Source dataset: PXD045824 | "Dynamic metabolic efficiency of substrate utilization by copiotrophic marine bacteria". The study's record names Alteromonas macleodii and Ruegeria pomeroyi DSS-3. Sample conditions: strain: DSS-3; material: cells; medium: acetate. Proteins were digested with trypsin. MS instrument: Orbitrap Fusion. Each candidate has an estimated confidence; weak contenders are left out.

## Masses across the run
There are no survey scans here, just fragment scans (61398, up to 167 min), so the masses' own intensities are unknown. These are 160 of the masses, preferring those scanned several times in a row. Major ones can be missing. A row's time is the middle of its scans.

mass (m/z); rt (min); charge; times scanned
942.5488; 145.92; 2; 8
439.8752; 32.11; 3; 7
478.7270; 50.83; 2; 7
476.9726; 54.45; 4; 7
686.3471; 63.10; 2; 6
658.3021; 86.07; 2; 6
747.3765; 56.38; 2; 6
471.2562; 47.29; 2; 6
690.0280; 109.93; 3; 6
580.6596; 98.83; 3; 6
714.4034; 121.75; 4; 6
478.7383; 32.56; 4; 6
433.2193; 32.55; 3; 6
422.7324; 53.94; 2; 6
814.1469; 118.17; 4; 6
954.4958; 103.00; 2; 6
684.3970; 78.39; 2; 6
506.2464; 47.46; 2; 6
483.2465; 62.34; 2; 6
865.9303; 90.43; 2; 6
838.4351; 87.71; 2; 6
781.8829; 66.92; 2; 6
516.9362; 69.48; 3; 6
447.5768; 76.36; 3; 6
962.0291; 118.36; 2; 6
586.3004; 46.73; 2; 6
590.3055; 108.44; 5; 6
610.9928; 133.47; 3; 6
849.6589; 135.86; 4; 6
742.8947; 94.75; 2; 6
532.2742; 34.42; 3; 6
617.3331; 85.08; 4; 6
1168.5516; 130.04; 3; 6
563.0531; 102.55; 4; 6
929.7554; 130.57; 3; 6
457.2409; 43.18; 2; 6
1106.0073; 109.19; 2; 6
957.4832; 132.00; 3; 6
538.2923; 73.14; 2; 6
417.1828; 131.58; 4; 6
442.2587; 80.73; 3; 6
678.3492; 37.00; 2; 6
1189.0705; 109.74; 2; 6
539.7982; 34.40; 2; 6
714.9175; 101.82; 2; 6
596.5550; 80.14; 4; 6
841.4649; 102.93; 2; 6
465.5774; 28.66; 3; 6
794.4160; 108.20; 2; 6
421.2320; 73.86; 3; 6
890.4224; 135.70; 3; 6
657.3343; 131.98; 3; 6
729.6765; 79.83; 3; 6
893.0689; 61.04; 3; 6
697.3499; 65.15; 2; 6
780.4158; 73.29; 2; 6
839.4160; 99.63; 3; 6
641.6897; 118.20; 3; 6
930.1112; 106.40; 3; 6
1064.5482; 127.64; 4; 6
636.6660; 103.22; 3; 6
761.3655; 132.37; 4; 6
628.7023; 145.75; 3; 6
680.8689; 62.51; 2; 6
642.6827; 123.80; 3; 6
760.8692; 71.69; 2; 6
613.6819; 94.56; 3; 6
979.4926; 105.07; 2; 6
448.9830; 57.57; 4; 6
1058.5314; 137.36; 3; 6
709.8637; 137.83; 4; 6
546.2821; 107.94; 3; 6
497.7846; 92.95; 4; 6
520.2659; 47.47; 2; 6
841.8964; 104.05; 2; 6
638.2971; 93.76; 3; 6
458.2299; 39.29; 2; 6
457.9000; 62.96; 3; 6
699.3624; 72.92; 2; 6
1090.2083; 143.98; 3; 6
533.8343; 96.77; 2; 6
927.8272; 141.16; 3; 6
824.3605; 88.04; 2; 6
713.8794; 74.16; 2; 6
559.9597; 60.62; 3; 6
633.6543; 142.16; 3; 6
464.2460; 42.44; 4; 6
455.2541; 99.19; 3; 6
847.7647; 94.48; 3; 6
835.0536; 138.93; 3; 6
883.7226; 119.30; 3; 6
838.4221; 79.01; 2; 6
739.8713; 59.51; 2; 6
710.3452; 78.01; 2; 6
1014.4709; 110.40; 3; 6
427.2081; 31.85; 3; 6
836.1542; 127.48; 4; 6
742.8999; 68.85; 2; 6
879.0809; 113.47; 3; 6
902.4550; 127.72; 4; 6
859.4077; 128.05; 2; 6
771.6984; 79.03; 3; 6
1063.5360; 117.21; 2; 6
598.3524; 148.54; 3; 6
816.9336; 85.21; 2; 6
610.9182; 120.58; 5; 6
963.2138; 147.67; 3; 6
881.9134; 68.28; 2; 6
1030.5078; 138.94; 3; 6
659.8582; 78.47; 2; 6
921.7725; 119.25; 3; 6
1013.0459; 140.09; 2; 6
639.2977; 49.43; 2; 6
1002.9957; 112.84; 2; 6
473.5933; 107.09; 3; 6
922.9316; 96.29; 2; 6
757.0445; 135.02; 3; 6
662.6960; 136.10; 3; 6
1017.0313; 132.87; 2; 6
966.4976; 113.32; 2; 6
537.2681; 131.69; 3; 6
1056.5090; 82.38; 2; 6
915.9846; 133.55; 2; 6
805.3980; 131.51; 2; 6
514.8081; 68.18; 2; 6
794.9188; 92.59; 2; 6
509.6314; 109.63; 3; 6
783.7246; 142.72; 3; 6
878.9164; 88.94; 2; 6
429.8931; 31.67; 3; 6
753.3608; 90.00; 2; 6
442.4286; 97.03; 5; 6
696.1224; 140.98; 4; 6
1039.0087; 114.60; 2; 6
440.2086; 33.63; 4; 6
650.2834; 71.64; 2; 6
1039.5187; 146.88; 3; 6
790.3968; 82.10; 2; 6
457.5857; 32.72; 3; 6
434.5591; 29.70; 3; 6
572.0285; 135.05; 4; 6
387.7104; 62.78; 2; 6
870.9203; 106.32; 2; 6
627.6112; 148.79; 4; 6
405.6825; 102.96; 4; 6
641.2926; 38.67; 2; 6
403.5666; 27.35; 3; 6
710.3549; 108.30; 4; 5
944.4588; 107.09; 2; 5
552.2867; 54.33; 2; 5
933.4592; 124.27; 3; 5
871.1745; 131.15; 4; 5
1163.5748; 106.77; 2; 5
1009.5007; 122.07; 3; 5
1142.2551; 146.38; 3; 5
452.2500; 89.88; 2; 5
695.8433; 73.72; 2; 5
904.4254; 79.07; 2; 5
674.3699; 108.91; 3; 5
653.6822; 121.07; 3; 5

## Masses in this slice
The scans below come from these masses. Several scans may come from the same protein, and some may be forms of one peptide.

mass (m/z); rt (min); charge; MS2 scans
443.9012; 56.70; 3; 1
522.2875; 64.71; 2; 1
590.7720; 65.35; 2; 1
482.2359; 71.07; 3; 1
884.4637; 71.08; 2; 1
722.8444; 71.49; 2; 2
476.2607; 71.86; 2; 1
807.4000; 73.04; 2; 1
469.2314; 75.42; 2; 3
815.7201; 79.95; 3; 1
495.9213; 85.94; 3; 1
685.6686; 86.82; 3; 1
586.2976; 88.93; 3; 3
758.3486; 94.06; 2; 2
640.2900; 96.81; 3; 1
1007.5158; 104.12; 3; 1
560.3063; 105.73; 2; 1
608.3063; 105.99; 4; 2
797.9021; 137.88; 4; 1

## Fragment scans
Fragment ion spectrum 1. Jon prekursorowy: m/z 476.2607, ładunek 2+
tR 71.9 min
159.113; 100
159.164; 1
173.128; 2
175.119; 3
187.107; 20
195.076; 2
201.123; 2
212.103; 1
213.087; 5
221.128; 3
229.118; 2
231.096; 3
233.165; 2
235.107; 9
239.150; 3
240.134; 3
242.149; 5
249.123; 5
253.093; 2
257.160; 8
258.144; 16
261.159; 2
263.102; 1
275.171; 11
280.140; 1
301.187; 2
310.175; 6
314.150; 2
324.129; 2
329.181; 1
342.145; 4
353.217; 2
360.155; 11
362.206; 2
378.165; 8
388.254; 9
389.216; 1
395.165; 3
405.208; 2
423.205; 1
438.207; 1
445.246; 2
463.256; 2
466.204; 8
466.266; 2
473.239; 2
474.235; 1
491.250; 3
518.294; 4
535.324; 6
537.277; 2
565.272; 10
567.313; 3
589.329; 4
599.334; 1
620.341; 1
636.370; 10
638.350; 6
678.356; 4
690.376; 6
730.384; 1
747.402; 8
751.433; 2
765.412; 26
Ion assignments: [(275.171, "y2"), (388.254, "y3"), (535.324, "y4"), (636.370, "y5"), (765.412, "y6"), (187.107, "b2"), (257.160, "y2-H2O"), (258.144, "y2-NH3"), (518.294, "y4-NH3"), (310.175, "y5-NH3++"), (747.402, "y6-H2O"), (159.113, "a2"), (201.123, "VE-CO internal"), (213.087, "ET-H2O internal"), (221.128, "TF-CO internal"), (229.118, "VE internal"), (231.096, "ET internal"), (233.165, "FL-CO internal"), (242.149, "LQ internal"), (249.123, "TF internal"), (261.159, "FL internal"), (360.155, "ETF-H2O internal"), (362.206, "TFL internal"), (378.165, "ETF internal"), (389.216, "FLQ internal"), (491.250, "ETFL internal")]
Top hit: SVETFLQK
Estimated probability: 99%

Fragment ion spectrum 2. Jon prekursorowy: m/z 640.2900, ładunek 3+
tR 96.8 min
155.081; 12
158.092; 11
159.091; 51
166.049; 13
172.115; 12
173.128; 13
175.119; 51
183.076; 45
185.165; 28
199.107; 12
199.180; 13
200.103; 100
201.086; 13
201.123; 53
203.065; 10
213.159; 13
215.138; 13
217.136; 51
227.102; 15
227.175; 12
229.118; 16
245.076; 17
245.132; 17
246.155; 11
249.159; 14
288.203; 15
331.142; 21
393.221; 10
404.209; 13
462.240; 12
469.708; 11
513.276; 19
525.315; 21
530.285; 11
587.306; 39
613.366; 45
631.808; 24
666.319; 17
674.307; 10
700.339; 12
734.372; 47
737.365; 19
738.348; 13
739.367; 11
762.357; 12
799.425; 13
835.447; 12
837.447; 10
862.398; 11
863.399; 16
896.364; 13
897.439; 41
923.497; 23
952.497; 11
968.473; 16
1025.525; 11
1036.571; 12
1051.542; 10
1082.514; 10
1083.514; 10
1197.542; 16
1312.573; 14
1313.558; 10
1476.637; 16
Ion assignments: [(175.119, "y1"), (246.155, "y2"), (393.221, "y3"), (530.285, "y4"), (587.306, "y5"), (734.372, "y6"), (897.439, "y7"), (968.473, "y8"), (1082.514, "y9"), (1197.542, "y10"), (1312.573, "y11"), (200.103, "b2"), (331.142, "b3"), (158.092, "y1-NH3"), (183.076, "b2-NH3"), (1083.514, "y9 isotope")]
Top hit: AQMIYDDNAYFGHFAR
Estimated probability: 99%

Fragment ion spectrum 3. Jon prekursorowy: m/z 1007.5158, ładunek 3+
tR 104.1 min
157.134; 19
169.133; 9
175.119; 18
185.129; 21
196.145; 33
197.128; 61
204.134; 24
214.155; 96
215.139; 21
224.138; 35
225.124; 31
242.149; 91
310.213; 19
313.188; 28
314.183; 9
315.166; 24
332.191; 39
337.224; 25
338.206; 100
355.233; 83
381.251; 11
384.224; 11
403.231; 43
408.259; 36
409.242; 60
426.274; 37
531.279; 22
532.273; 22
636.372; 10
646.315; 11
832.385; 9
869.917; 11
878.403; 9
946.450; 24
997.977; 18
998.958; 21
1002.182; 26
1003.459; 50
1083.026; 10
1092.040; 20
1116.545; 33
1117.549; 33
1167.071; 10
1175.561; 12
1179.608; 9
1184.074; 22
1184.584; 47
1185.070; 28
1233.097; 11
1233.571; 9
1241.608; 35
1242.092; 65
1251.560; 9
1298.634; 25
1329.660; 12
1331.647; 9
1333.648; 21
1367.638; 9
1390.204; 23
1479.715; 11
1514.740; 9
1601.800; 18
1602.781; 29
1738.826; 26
Ion assignments: [(204.134, "y2"), (332.191, "y3"), (403.231, "y4"), (532.273, "y5"), (646.315, "y6"), (832.385, "y7"), (946.450, "y8"), (1003.459, "y9"), (1116.545, "y10"), (1329.660, "y12"), (1514.740, "y14"), (1738.826, "y16"), (869.917, "y16++"), (1184.074, "y23++"), (1241.608, "y24++"), (1333.648, "y26++"), (1390.204, "y27++"), (242.149, "b2"), (355.233, "b3"), (426.274, "b4"), (314.183, "y3-H2O"), (315.166, "y3-NH3"), (1083.026, "y21-NH3++"), (1175.561, "y23-NH3++"), (1233.097, "y24-NH3++"), (224.138, "b2-H2O"), (225.124, "b2-NH3"), (337.224, "b3-H2O"), (338.206, "b3-NH3"), (408.259, "b4-H2O"), (409.242, "b4-NH3"), (636.372, "b6-H2O"), (1179.608, "b23-NH3++"), (214.155, "a2"), (157.134, "LA-CO internal"), (185.129, "LA internal"), (384.224, "NVLG internal"), (1117.549, "y10 isotope"), (1184.584, "y23++ isotope")]
Top hit: QLLAIDGQGTTAIHSGQNVLGNWNEAQGK
Estimated probability: 90%

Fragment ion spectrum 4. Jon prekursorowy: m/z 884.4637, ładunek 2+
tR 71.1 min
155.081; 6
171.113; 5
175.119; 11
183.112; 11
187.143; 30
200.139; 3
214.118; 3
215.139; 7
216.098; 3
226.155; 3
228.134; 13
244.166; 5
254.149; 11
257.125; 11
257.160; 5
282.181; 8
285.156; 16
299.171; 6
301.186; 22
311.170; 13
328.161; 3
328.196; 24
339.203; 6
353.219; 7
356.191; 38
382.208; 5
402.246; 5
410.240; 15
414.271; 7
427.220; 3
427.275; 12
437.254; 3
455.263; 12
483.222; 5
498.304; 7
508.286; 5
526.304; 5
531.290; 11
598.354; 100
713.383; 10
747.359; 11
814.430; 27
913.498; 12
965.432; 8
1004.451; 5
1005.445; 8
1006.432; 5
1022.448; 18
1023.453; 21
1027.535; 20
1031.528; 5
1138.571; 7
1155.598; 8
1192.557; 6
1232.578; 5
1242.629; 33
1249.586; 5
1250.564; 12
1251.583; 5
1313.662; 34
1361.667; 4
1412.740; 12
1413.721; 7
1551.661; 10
Ion assignments: [(244.166, "y2"), (301.186, "y3"), (414.271, "y4"), (598.354, "y6"), (713.383, "y7"), (814.430, "y8"), (913.498, "y9"), (1027.535, "y10"), (1155.598, "y11"), (1242.629, "y12"), (1313.662, "y13"), (1412.740, "y14"), (228.134, "b3"), (285.156, "b4"), (356.191, "b5"), (455.263, "b6"), (526.304, "b7"), (226.155, "y2-H2O"), (1138.571, "y11-NH3"), (437.254, "b6-H2O"), (508.286, "b7-H2O"), (200.139, "a3"), (257.160, "a4"), (328.196, "a5"), (498.304, "a7"), (155.081, "GP internal"), (171.113, "AV internal"), (214.118, "NV internal"), (216.098, "SQ internal"), (299.171, "GAVA internal")]
Top hit: AGVGAVASQNVTDPSLGPK
Estimated probability: 99%

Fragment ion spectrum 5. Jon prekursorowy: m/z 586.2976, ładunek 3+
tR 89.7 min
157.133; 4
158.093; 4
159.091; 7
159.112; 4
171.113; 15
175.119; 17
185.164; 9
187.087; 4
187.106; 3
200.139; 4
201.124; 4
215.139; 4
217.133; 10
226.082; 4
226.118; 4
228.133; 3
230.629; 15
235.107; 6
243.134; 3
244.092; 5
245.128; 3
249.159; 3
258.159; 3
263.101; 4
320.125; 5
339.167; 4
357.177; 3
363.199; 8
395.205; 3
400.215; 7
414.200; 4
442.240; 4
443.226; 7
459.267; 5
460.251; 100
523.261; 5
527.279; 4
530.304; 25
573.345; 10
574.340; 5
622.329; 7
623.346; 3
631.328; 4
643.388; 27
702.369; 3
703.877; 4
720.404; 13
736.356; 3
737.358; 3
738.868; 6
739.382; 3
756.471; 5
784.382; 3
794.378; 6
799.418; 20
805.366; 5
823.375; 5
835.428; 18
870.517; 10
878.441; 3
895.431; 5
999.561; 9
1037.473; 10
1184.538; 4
Ion assignments: [(175.119, "y1"), (363.199, "y3"), (460.251, "y4"), (230.629, "y4++"), (573.345, "y5"), (720.404, "y6"), (835.428, "y7"), (736.356, "b6"), (823.375, "b7"), (1037.473, "b9"), (1184.538, "b10"), (158.093, "y1-NH3"), (258.159, "y2-H2O"), (442.240, "y4-H2O"), (443.226, "y4-NH3"), (805.366, "b7-H2O"), (159.112, "SV-CO internal"), (187.106, "SV internal"), (235.107, "DF-CO internal"), (263.101, "DF internal")]
Top hit: IKESDYSVDFLPSTR
Estimated probability: 99%
Probable second peptide in the scan: GAPFPAWAQAR (2+, m/z 586.30): b3 226.118, y5 631.328, y6 702.369, y7 799.418

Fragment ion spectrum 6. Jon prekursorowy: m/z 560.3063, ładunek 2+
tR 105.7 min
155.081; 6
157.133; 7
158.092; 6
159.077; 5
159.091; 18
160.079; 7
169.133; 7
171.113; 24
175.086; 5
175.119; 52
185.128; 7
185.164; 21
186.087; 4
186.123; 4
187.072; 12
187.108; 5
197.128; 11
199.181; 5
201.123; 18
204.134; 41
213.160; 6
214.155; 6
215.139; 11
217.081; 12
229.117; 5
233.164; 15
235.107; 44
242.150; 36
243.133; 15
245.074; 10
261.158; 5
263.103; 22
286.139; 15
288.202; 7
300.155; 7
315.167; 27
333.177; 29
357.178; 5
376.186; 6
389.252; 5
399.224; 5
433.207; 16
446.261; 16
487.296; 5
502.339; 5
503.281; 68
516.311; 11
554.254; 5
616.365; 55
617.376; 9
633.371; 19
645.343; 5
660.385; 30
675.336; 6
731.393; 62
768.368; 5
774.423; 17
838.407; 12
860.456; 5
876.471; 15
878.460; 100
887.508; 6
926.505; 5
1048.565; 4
Ion assignments: [(204.134, "y2"), (333.177, "y3"), (446.261, "y4"), (503.281, "y5"), (616.365, "y6"), (731.393, "y7"), (878.460, "y8"), (1048.565, "y10"), (242.150, "b3"), (186.123, "y2-H2O"), (187.108, "y2-NH3"), (315.167, "y3-H2O"), (860.456, "y8-H2O"), (214.155, "a3"), (159.077, "EG-CO internal"), (171.113, "GI internal"), (187.072, "EG internal"), (201.123, "DI-CO internal"), (215.139, "LE-CO internal"), (229.117, "DI internal"), (233.164, "IF-CO internal"), (235.107, "FD-CO internal"), (243.133, "LE internal"), (261.158, "IF internal"), (263.103, "FD internal"), (286.139, "DIG internal"), (300.155, "GLE internal"), (357.178, "GLEG internal"), (376.186, "IFD internal"), (399.224, "DIGL internal"), (433.207, "GIFD internal")]
Top hit: AGIFDIGLEGK
Estimated probability: 99%

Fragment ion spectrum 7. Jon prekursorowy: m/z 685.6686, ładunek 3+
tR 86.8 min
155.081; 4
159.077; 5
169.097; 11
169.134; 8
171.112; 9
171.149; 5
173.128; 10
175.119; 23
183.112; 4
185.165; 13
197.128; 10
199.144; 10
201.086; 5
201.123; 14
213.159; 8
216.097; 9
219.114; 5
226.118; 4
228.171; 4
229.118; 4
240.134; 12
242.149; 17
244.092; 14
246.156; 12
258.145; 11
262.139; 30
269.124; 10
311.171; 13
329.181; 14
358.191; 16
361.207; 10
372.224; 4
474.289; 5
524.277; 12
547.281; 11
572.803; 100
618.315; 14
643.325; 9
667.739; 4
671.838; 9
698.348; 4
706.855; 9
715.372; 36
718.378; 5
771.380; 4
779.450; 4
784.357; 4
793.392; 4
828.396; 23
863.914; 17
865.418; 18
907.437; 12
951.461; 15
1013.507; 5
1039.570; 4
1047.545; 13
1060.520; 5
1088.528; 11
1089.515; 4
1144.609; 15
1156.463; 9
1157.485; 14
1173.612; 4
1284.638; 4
Ion assignments: [(262.139, "y2"), (361.207, "y3"), (474.289, "y4"), (793.392, "y7"), (951.461, "y9"), (1088.528, "y10"), (1284.638, "y12"), (706.855, "y14++"), (771.380, "y15++"), (828.396, "y17++"), (863.914, "y18++"), (907.437, "y19++"), (242.149, "b3"), (329.181, "b4"), (311.171, "b4-H2O"), (216.097, "SAG internal"), (226.118, "AGP internal"), (240.134, "GLS-H2O internal"), (244.092, "GGE internal"), (258.145, "GLS internal")]
Top hit: AGLSAGGEAGPVHSAGMMLVDK
Estimated probability: 99%

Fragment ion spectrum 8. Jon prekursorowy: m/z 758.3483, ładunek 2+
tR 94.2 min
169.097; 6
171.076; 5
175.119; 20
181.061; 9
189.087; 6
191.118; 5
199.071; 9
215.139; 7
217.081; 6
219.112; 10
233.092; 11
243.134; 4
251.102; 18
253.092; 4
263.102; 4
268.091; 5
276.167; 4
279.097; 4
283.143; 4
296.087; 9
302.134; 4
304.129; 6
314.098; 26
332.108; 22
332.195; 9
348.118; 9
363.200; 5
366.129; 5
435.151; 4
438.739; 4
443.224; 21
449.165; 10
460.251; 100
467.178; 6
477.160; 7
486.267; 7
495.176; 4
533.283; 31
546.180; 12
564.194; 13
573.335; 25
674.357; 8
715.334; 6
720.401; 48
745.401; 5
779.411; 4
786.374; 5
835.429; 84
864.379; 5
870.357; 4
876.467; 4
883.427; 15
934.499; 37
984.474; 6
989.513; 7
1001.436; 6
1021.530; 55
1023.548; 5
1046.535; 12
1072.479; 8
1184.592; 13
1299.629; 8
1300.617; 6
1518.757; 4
Compared with scan 5, the neutral mass is about 241.19 Da lighter. The peaks in common include that scan's y1, y3, y4, y5, y6 and y7. Moved by the same mass: that scan's b6 to 495.176 (b4 here).
Ion assignments: [(175.119, "y1"), (276.167, "y2"), (363.200, "y3"), (460.251, "y4"), (573.335, "y5"), (720.401, "y6"), (835.429, "y7"), (934.499, "y8"), (1021.530, "y9"), (1184.592, "y10"), (1299.629, "y11"), (217.081, "b2"), (332.108, "b3"), (495.176, "b4"), (443.224, "y4-NH3"), (199.071, "b2-H2O"), (314.098, "b3-H2O"), (477.160, "b4-H2O"), (564.194, "b5-H2O"), (189.087, "a2"), (467.178, "a4"), (233.092, "YS-H2O internal"), (251.102, "YS internal"), (263.102, "DF internal"), (279.097, "DY internal"), (302.134, "SVD internal"), (348.118, "SDY-H2O internal"), (366.129, "SDY internal")]
Top hit: ESDYSVDFLPSTR
Estimated probability: 99%

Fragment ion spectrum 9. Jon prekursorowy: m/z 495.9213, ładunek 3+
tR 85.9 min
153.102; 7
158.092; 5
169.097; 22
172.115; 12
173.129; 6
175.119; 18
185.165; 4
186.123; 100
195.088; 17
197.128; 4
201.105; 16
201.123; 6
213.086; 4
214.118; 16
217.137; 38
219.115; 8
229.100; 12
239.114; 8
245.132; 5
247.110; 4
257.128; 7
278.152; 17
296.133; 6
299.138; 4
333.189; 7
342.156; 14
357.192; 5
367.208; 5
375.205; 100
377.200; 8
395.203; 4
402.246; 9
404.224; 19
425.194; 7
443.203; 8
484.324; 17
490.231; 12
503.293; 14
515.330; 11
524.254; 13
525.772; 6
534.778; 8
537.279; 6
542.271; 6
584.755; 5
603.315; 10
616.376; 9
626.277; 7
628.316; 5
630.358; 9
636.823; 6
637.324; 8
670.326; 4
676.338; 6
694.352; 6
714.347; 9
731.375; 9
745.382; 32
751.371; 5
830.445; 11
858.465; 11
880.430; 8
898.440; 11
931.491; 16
Ion assignments: [(278.152, "y2"), (375.205, "y3"), (490.231, "y4"), (603.315, "y5"), (731.375, "y6"), (830.445, "y7"), (931.491, "y8"), (534.778, "y9++"), (636.823, "y11++"), (214.118, "b2"), (670.326, "b12++"), (357.192, "y3-H2O"), (714.347, "y6-NH3"), (525.772, "y9-H2O++"), (186.123, "a2"), (333.189, "a3"), (173.129, "TV-CO internal"), (195.088, "GH internal"), (201.105, "PM-CO internal"), (201.123, "TV internal"), (213.086, "DP internal"), (229.100, "PM internal"), (239.114, "HT internal"), (296.133, "GHT internal"), (342.156, "FGH internal"), (395.203, "GHTV internal"), (443.203, "FGHT internal"), (637.324, "y11++ isotope")]
Top hit: NVFGHTVQLDPMK
Estimated probability: 99%

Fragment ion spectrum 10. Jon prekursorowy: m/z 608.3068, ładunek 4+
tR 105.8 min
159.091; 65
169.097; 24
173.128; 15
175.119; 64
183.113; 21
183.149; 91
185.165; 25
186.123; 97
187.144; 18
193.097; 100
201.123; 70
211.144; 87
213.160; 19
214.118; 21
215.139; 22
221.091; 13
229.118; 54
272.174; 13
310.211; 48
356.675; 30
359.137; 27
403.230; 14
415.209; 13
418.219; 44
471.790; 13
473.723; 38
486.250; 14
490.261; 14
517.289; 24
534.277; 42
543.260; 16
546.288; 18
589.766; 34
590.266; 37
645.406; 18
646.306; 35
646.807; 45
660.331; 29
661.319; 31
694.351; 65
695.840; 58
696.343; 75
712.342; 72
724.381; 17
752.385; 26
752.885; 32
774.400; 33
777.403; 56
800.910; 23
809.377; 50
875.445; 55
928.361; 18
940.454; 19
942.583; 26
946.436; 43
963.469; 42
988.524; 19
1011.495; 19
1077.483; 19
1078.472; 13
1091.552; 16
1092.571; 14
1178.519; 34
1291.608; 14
Ion assignments: [(175.119, "y1"), (418.219, "y3"), (517.289, "y4"), (777.403, "y6"), (963.469, "y8"), (1091.552, "y9"), (546.288, "y9++"), (660.331, "y11++"), (214.118, "b2"), (946.436, "y8-NH3"), (473.723, "y8-NH3++"), (661.319, "b12-H2O++"), (186.123, "a2"), (543.260, "PMKGE internal"), (159.091, "immonium W")]
Top hit: NVFGHTVQLDPMKGEPYVWGR
Estimated probability: 90%

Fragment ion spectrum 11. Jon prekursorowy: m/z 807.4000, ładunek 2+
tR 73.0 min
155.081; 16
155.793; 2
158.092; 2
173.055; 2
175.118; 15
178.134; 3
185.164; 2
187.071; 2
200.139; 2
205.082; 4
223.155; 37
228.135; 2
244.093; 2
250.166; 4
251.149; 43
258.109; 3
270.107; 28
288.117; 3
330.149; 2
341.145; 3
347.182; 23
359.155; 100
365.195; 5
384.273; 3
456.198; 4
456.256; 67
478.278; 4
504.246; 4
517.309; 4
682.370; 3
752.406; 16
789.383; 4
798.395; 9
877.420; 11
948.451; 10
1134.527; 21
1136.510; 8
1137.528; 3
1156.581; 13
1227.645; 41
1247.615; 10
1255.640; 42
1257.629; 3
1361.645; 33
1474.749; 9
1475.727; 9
Ion assignments: [(205.082, "y2"), (359.155, "y4"), (456.256, "b4"), (752.406, "b8"), (1156.581, "b12"), (1255.640, "b13"), (187.071, "y2-H2O"), (244.093, "y3-H2O"), (341.145, "y4-H2O"), (1227.645, "a13"), (798.395, "p-H2O++"), (155.081, "PG internal"), (173.055, "GD internal"), (270.107, "DPG internal"), (504.246, "PSYGV internal")]
Top hit: RALDPGAAPSYGVPGDA
Estimated probability: 90%
Probable second peptide in the scan: HLNLGEAAC[Carbamidomethyl]EAAVTR (2+, m/z 806.40): y1 175.118, b2 251.149, b3 365.195, b4 478.278, y5 517.309, y8 877.420, y9 948.451, y11 1134.527, y13 1361.645

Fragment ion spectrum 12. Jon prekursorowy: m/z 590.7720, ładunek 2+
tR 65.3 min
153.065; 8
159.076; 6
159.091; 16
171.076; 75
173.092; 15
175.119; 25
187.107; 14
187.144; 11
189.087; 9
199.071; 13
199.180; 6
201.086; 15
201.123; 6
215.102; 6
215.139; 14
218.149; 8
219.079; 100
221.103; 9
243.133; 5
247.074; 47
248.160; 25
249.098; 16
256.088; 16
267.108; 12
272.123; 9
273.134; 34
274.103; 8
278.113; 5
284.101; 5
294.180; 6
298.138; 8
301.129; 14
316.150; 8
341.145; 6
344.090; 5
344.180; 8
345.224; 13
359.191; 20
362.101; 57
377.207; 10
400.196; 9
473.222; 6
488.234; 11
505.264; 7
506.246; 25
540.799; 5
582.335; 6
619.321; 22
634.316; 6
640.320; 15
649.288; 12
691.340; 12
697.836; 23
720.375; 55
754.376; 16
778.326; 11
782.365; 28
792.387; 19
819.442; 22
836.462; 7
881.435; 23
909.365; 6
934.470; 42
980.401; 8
Ion assignments: [(248.160, "y2"), (377.207, "y3"), (506.246, "y4"), (619.321, "y5"), (720.375, "y6"), (819.442, "y7"), (934.470, "y8"), (247.074, "b2"), (362.101, "b3"), (359.191, "y3-H2O"), (488.234, "y4-H2O"), (344.090, "b3-H2O"), (219.079, "a2"), (187.107, "DV-CO internal"), (187.144, "TI-CO internal"), (201.123, "VT internal"), (215.102, "DV internal"), (215.139, "TI internal"), (243.133, "IE internal"), (298.138, "DVT-H2O internal"), (316.150, "DVT internal"), (344.180, "TIE internal"), (473.222, "TIEE internal")]
Top hit: DMDVTIEETK
Estimated probability: 99%
Probable second peptide in the scan: DTGITGPQDFK (2+, m/z 589.79): b3 274.103, y2 294.180, y5 634.316, y6 691.340, y7 792.387

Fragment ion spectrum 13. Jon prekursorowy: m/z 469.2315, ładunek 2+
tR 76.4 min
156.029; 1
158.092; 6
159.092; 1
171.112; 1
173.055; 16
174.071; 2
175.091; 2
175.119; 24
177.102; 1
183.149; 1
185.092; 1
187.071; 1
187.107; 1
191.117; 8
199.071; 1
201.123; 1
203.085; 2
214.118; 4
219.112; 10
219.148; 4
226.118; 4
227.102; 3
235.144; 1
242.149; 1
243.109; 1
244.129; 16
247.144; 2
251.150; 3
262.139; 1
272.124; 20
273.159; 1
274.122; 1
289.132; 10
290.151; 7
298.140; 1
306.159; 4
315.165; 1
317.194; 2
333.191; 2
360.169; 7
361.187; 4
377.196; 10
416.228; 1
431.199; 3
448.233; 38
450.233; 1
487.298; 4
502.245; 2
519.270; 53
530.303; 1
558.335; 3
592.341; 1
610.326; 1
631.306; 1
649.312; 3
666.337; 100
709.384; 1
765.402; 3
Ion assignments: [(175.119, "y1"), (306.159, "y2"), (377.196, "y3"), (448.233, "y4"), (519.270, "y5"), (666.337, "y6"), (765.402, "y7"), (173.055, "b2"), (272.124, "b3"), (158.092, "y1-NH3"), (289.132, "y2-NH3"), (360.169, "y3-NH3"), (502.245, "y5-NH3"), (649.312, "y6-NH3"), (244.129, "a3"), (175.091, "AM-CO internal"), (191.117, "FA-CO internal"), (203.085, "AM internal"), (214.118, "AAA internal"), (219.112, "FA internal"), (219.148, "VF-CO internal"), (247.144, "VF internal"), (274.122, "AAM internal"), (290.151, "FAA internal"), (361.187, "FAAA internal")]
Top hit: DGVFAAAMR
Estimated probability: 99%

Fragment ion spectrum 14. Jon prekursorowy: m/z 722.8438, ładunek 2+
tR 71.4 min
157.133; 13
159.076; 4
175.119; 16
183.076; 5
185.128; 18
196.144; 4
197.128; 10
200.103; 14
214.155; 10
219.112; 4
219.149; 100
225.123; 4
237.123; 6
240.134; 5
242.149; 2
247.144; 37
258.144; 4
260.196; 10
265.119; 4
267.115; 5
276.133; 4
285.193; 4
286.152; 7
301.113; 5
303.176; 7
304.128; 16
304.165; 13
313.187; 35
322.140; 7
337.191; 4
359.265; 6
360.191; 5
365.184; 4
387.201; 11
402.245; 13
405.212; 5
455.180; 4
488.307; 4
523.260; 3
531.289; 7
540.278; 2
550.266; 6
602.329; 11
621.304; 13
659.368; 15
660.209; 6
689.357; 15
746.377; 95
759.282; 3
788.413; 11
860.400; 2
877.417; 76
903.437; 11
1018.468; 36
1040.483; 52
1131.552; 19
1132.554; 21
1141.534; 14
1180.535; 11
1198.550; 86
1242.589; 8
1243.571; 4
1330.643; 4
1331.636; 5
Ion assignments: [(175.119, "y1"), (303.176, "y2"), (402.245, "y3"), (531.289, "y4"), (602.329, "y5"), (689.357, "y6"), (746.377, "y7"), (877.417, "y8"), (1040.483, "y9"), (1141.534, "y10"), (1198.550, "y11"), (247.144, "b2"), (304.165, "b3"), (405.212, "b4"), (1180.535, "y11-H2O"), (286.152, "b3-H2O"), (387.201, "b4-H2O"), (550.266, "b5-H2O"), (219.149, "a2"), (159.076, "GT internal"), (237.123, "TY-CO internal"), (240.134, "VGT-H2O internal"), (258.144, "VGT internal"), (265.119, "TY internal"), (304.128, "GTY-H2O internal"), (322.140, "GTY internal")]
Top hit: FVGTYMGSAEVQR
Estimated probability: 90%
Probable second peptide in the scan: IAQIDDEGNEVLK (2+, m/z 722.37): b2 185.128, y2 260.196, b3 313.187, y3 359.265, y4 488.307, y6 659.368, y7 788.413, y8 903.437, y9 1018.468, y10 1131.552, y12 1330.643

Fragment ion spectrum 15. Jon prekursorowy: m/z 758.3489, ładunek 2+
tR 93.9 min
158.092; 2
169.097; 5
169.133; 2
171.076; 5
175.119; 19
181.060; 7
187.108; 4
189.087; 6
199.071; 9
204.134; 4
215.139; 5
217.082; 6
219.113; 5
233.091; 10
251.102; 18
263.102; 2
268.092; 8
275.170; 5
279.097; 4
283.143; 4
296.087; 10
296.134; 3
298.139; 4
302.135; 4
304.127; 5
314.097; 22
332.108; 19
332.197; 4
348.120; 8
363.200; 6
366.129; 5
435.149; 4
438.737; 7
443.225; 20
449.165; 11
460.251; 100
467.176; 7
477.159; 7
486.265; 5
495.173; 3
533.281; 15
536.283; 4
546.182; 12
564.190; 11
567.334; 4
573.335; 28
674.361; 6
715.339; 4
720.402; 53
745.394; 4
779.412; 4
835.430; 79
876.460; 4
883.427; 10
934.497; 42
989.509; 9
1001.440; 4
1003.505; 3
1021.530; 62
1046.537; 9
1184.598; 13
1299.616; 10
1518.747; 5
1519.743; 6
Same precursor as scan 8 and at about the same time. The peaks in common include scan 8's y4, y5, y6, y7, y8, y9, y10 and y11.
Ion assignments: [(175.119, "y1"), (363.200, "y3"), (460.251, "y4"), (573.335, "y5"), (720.402, "y6"), (835.430, "y7"), (934.497, "y8"), (1021.530, "y9"), (1184.598, "y10"), (1299.616, "y11"), (217.082, "b2"), (332.108, "b3"), (495.173, "b4"), (158.092, "y1-NH3"), (443.225, "y4-NH3"), (199.071, "b2-H2O"), (314.097, "b3-H2O"), (477.159, "b4-H2O"), (564.190, "b5-H2O"), (189.087, "a2"), (467.176, "a4"), (169.097, "SV-H2O internal"), (187.108, "SV internal"), (233.091, "YS-H2O internal"), (251.102, "YS internal"), (263.102, "DF internal"), (279.097, "DY internal"), (302.135, "SVD internal"), (348.120, "SDY-H2O internal"), (366.129, "SDY internal")]
Top hit: ESDYSVDFLPSTR
Estimated probability: 99%

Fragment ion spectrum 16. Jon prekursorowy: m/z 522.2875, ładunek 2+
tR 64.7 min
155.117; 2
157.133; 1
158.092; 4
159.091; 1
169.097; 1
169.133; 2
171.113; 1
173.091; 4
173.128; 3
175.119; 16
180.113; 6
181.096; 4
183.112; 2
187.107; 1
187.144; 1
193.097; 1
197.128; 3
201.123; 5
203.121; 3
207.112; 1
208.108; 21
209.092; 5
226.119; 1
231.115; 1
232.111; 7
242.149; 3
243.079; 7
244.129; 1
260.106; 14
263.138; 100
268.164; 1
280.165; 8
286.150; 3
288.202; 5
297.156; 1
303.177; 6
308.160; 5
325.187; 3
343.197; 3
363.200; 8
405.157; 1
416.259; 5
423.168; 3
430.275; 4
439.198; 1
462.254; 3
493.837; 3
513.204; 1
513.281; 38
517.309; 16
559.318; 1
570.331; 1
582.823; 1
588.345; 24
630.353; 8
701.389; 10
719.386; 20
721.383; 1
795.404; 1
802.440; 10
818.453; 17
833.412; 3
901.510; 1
Ion assignments: [(175.119, "y1"), (303.177, "y3"), (416.259, "y4"), (517.309, "y5"), (588.345, "y6"), (719.386, "y7"), (818.453, "y8"), (226.119, "b2"), (325.187, "b3"), (158.092, "y1-NH3"), (286.150, "y3-NH3"), (570.331, "y6-H2O"), (208.108, "b2-H2O"), (209.092, "b2-NH3"), (308.160, "b3-NH3"), (439.198, "b4-NH3"), (513.281, "p-H2O++"), (169.133, "PV-CO internal"), (171.113, "LG internal"), (173.091, "AT internal"), (197.128, "PV internal"), (203.121, "VM-CO internal"), (231.115, "VM internal"), (242.149, "LGA internal"), (343.197, "ATLG internal")]
Top hit: QPVMATLGAR
Estimated probability: 99%

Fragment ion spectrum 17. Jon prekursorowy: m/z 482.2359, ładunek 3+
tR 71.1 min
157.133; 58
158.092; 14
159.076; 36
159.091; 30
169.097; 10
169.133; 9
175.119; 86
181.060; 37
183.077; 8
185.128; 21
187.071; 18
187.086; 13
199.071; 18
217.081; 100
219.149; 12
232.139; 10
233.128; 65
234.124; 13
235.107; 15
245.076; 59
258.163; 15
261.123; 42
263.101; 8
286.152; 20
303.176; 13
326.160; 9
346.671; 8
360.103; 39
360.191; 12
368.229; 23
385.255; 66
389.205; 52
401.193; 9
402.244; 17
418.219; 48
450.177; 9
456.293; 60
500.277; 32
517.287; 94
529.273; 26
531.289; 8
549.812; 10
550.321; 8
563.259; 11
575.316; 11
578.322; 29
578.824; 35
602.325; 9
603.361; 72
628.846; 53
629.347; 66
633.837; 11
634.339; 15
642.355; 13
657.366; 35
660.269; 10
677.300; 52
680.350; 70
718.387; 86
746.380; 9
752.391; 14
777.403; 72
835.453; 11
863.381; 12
Same neutral mass as scan 14, in a different charge state and at about the same time. Shared peaks include scan 14's y1, y2, y3, y4, y5 and y7.
Ion assignments: [(175.119, "y1"), (303.176, "y2"), (402.244, "y3"), (531.289, "y4"), (602.325, "y5"), (746.380, "y7"), (158.092, "y1-NH3"), (286.152, "b3-H2O"), (219.149, "a2")]
Top hit: FVGTYMGSAEVQR
Estimated probability: 90%
Probable second peptide in the scan: DEDFAPLR (2+, m/z 481.73): b2 245.076, b3 360.103, y3 385.255, y4 456.293, y5 603.361, y6 718.387

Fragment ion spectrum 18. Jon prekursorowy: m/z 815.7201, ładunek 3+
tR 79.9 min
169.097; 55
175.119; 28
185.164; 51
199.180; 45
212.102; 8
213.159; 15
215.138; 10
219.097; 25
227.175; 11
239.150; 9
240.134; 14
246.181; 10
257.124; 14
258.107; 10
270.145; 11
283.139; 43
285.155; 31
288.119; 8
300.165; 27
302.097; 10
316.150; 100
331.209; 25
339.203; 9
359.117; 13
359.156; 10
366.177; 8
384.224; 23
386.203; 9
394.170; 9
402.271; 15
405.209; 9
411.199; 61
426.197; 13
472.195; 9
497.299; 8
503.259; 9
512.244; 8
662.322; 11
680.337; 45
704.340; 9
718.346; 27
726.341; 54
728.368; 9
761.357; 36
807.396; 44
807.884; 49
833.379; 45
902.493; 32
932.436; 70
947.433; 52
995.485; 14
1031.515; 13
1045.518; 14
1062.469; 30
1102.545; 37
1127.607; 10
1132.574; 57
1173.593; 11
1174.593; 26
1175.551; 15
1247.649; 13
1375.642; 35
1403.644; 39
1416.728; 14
Ion assignments: no ion series assigned
Top hit: no reliable match
A peptide near this m/z would explain some peaks: LLDDAGIVDTNGDGVR (2+, m/z 815.41): y1 175.119, b2 227.175, y3 331.209, y5 503.259, y7 718.346, y8 833.379, y11 1102.545, y12 1173.593, y14 1403.644

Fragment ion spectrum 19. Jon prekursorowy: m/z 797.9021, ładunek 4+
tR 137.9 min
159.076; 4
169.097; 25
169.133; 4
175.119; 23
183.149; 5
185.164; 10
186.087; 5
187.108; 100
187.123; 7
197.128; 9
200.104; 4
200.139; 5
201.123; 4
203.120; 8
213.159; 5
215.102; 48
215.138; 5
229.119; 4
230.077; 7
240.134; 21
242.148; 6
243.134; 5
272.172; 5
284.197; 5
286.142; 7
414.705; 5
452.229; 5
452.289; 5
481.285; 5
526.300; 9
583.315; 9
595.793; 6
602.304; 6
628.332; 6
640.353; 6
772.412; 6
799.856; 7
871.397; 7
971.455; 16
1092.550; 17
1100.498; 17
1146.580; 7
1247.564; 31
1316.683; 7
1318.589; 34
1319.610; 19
Ion assignments: [(175.119, "y1"), (971.455, "y9"), (1100.498, "y10"), (1247.564, "y11"), (628.332, "y18+++"), (215.102, "b2"), (286.142, "b3"), (187.108, "a2"), (159.076, "AS internal"), (169.097, "PA internal"), (169.133, "VP-CO internal"), (185.164, "IV-CO internal"), (197.128, "VP internal"), (213.159, "IV internal"), (240.134, "PAA internal"), (284.197, "AIV internal"), (452.289, "PAAIV internal")]
Top hit: DVASGGNLLAHDGVPAAIVLAFETSEGHLGDR
Estimated probability: 90%

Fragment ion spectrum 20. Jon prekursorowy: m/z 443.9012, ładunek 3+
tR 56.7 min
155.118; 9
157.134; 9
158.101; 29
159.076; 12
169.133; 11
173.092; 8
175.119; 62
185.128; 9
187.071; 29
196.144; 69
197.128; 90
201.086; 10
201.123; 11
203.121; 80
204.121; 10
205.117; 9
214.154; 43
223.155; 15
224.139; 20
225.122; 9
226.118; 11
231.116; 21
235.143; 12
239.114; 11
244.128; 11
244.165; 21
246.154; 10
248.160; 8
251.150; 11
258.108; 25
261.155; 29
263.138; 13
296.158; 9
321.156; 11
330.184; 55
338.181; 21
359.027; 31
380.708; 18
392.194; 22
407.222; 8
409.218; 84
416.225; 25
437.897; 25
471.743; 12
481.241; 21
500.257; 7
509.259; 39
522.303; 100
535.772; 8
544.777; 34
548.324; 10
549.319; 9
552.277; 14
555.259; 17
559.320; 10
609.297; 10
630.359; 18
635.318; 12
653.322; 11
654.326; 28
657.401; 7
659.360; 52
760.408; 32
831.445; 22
Ion assignments: [(175.119, "y1"), (338.181, "y2"), (409.218, "y3"), (522.303, "y4"), (659.360, "y5"), (330.184, "y5++"), (760.408, "y6"), (380.708, "y6++"), (831.445, "y7"), (416.225, "y7++"), (509.259, "y9++"), (544.777, "y10++"), (321.156, "y2-NH3"), (392.194, "y3-NH3"), (407.222, "y7-H2O++"), (471.743, "y8-H2O++"), (500.257, "y9-H2O++"), (535.772, "y10-H2O++"), (224.139, "b2-H2O"), (225.122, "b2-NH3"), (296.158, "b3-NH3"), (481.241, "b5-H2O"), (552.277, "b6-H2O"), (653.322, "b7-H2O"), (214.154, "a2"), (437.897, "p-H2O+++"), (157.134, "IA-CO internal"), (159.076, "GE-CO internal"), (173.092, "AT internal"), (185.128, "IA internal"), (187.071, "GE internal"), (201.086, "EA internal"), (223.155, "HI-CO internal"), (239.114, "TH internal"), (251.150, "HI internal"), (258.108, "AGE internal")]
Top hit: QIAGEATHIAYR
Estimated probability: 99%

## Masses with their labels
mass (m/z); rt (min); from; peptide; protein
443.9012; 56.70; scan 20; QIAGEATHIAYR; Major pilin protein fimA (Q5LM84)
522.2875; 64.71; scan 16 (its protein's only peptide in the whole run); QPVMATLGAR; Medium/long-chain acyl-CoA thioesterase YigI (Q5LMG0) (rests on one peptide)
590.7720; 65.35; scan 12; DMDVTIEETK; Lipoprotein (Q5LS63)
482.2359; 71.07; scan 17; FVGTYMGSAEVQR; Lipoprotein (Q5LS63)
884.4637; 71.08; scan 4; AGVGAVASQNVTDPSLGPK; Major pilin protein fimA (Q5LM84)
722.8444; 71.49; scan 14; FVGTYMGSAEVQR; Lipoprotein (Q5LS63)
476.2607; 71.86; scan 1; SVETFLQK; Lipoprotein (Q5LS63)
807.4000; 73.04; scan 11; RALDPGAAPSYGVPGDA; Major pilin protein fimA (Q5LM84)
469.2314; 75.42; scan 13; DGVFAAAMR; Lipoprotein (Q5LS63)
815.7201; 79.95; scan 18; no label; -
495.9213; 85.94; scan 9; NVFGHTVQLDPMK; Lipoprotein (Q5LS63)
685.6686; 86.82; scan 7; AGLSAGGEAGPVHSAGMMLVDK; Major pilin protein fimA (Q5LM84)
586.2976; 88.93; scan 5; IKESDYSVDFLPSTR; Lipoprotein (Q5LS63)
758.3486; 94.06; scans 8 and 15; ESDYSVDFLPSTR; Lipoprotein (Q5LS63)
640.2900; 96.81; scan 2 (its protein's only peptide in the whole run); AQMIYDDNAYFGHFAR; Sulfotransferase (Q5LKE0) (rests on one peptide)
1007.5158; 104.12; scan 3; QLLAIDGQGTTAIHSGQNVLGNWNEAQGK; Major pilin protein fimA (Q5LM84)
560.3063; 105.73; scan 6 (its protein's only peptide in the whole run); AGIFDIGLEGK; Sugar ABC transporter, permease protein (Q5LXG5) (rests on one peptide)
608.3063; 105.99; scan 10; NVFGHTVQLDPMKGEPYVWGR; Lipoprotein (Q5LS63)
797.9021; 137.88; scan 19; DVASGGNLLAHDGVPAAIVLAFETSEGHLGDR; Major pilin protein fimA (Q5LM84)

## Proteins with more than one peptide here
- Scans 1, 5, 8, 9, 10, 12, 13, 14, 15 and 17: 8 peptides of Lipoprotein (SPO1906, Q5LS63). These scans cover residues 34-46, 55-64, 82-105, 107-127 and 175-182 of its 183 residues.
- Scans 3, 4, 7, 11, 19 and 20: 6 peptides of Major pilin protein fimA (SPO3679, Q5LM84). These scans cover residues 35-53, 70-142, 149-170 and 208-224 of its 224 residues.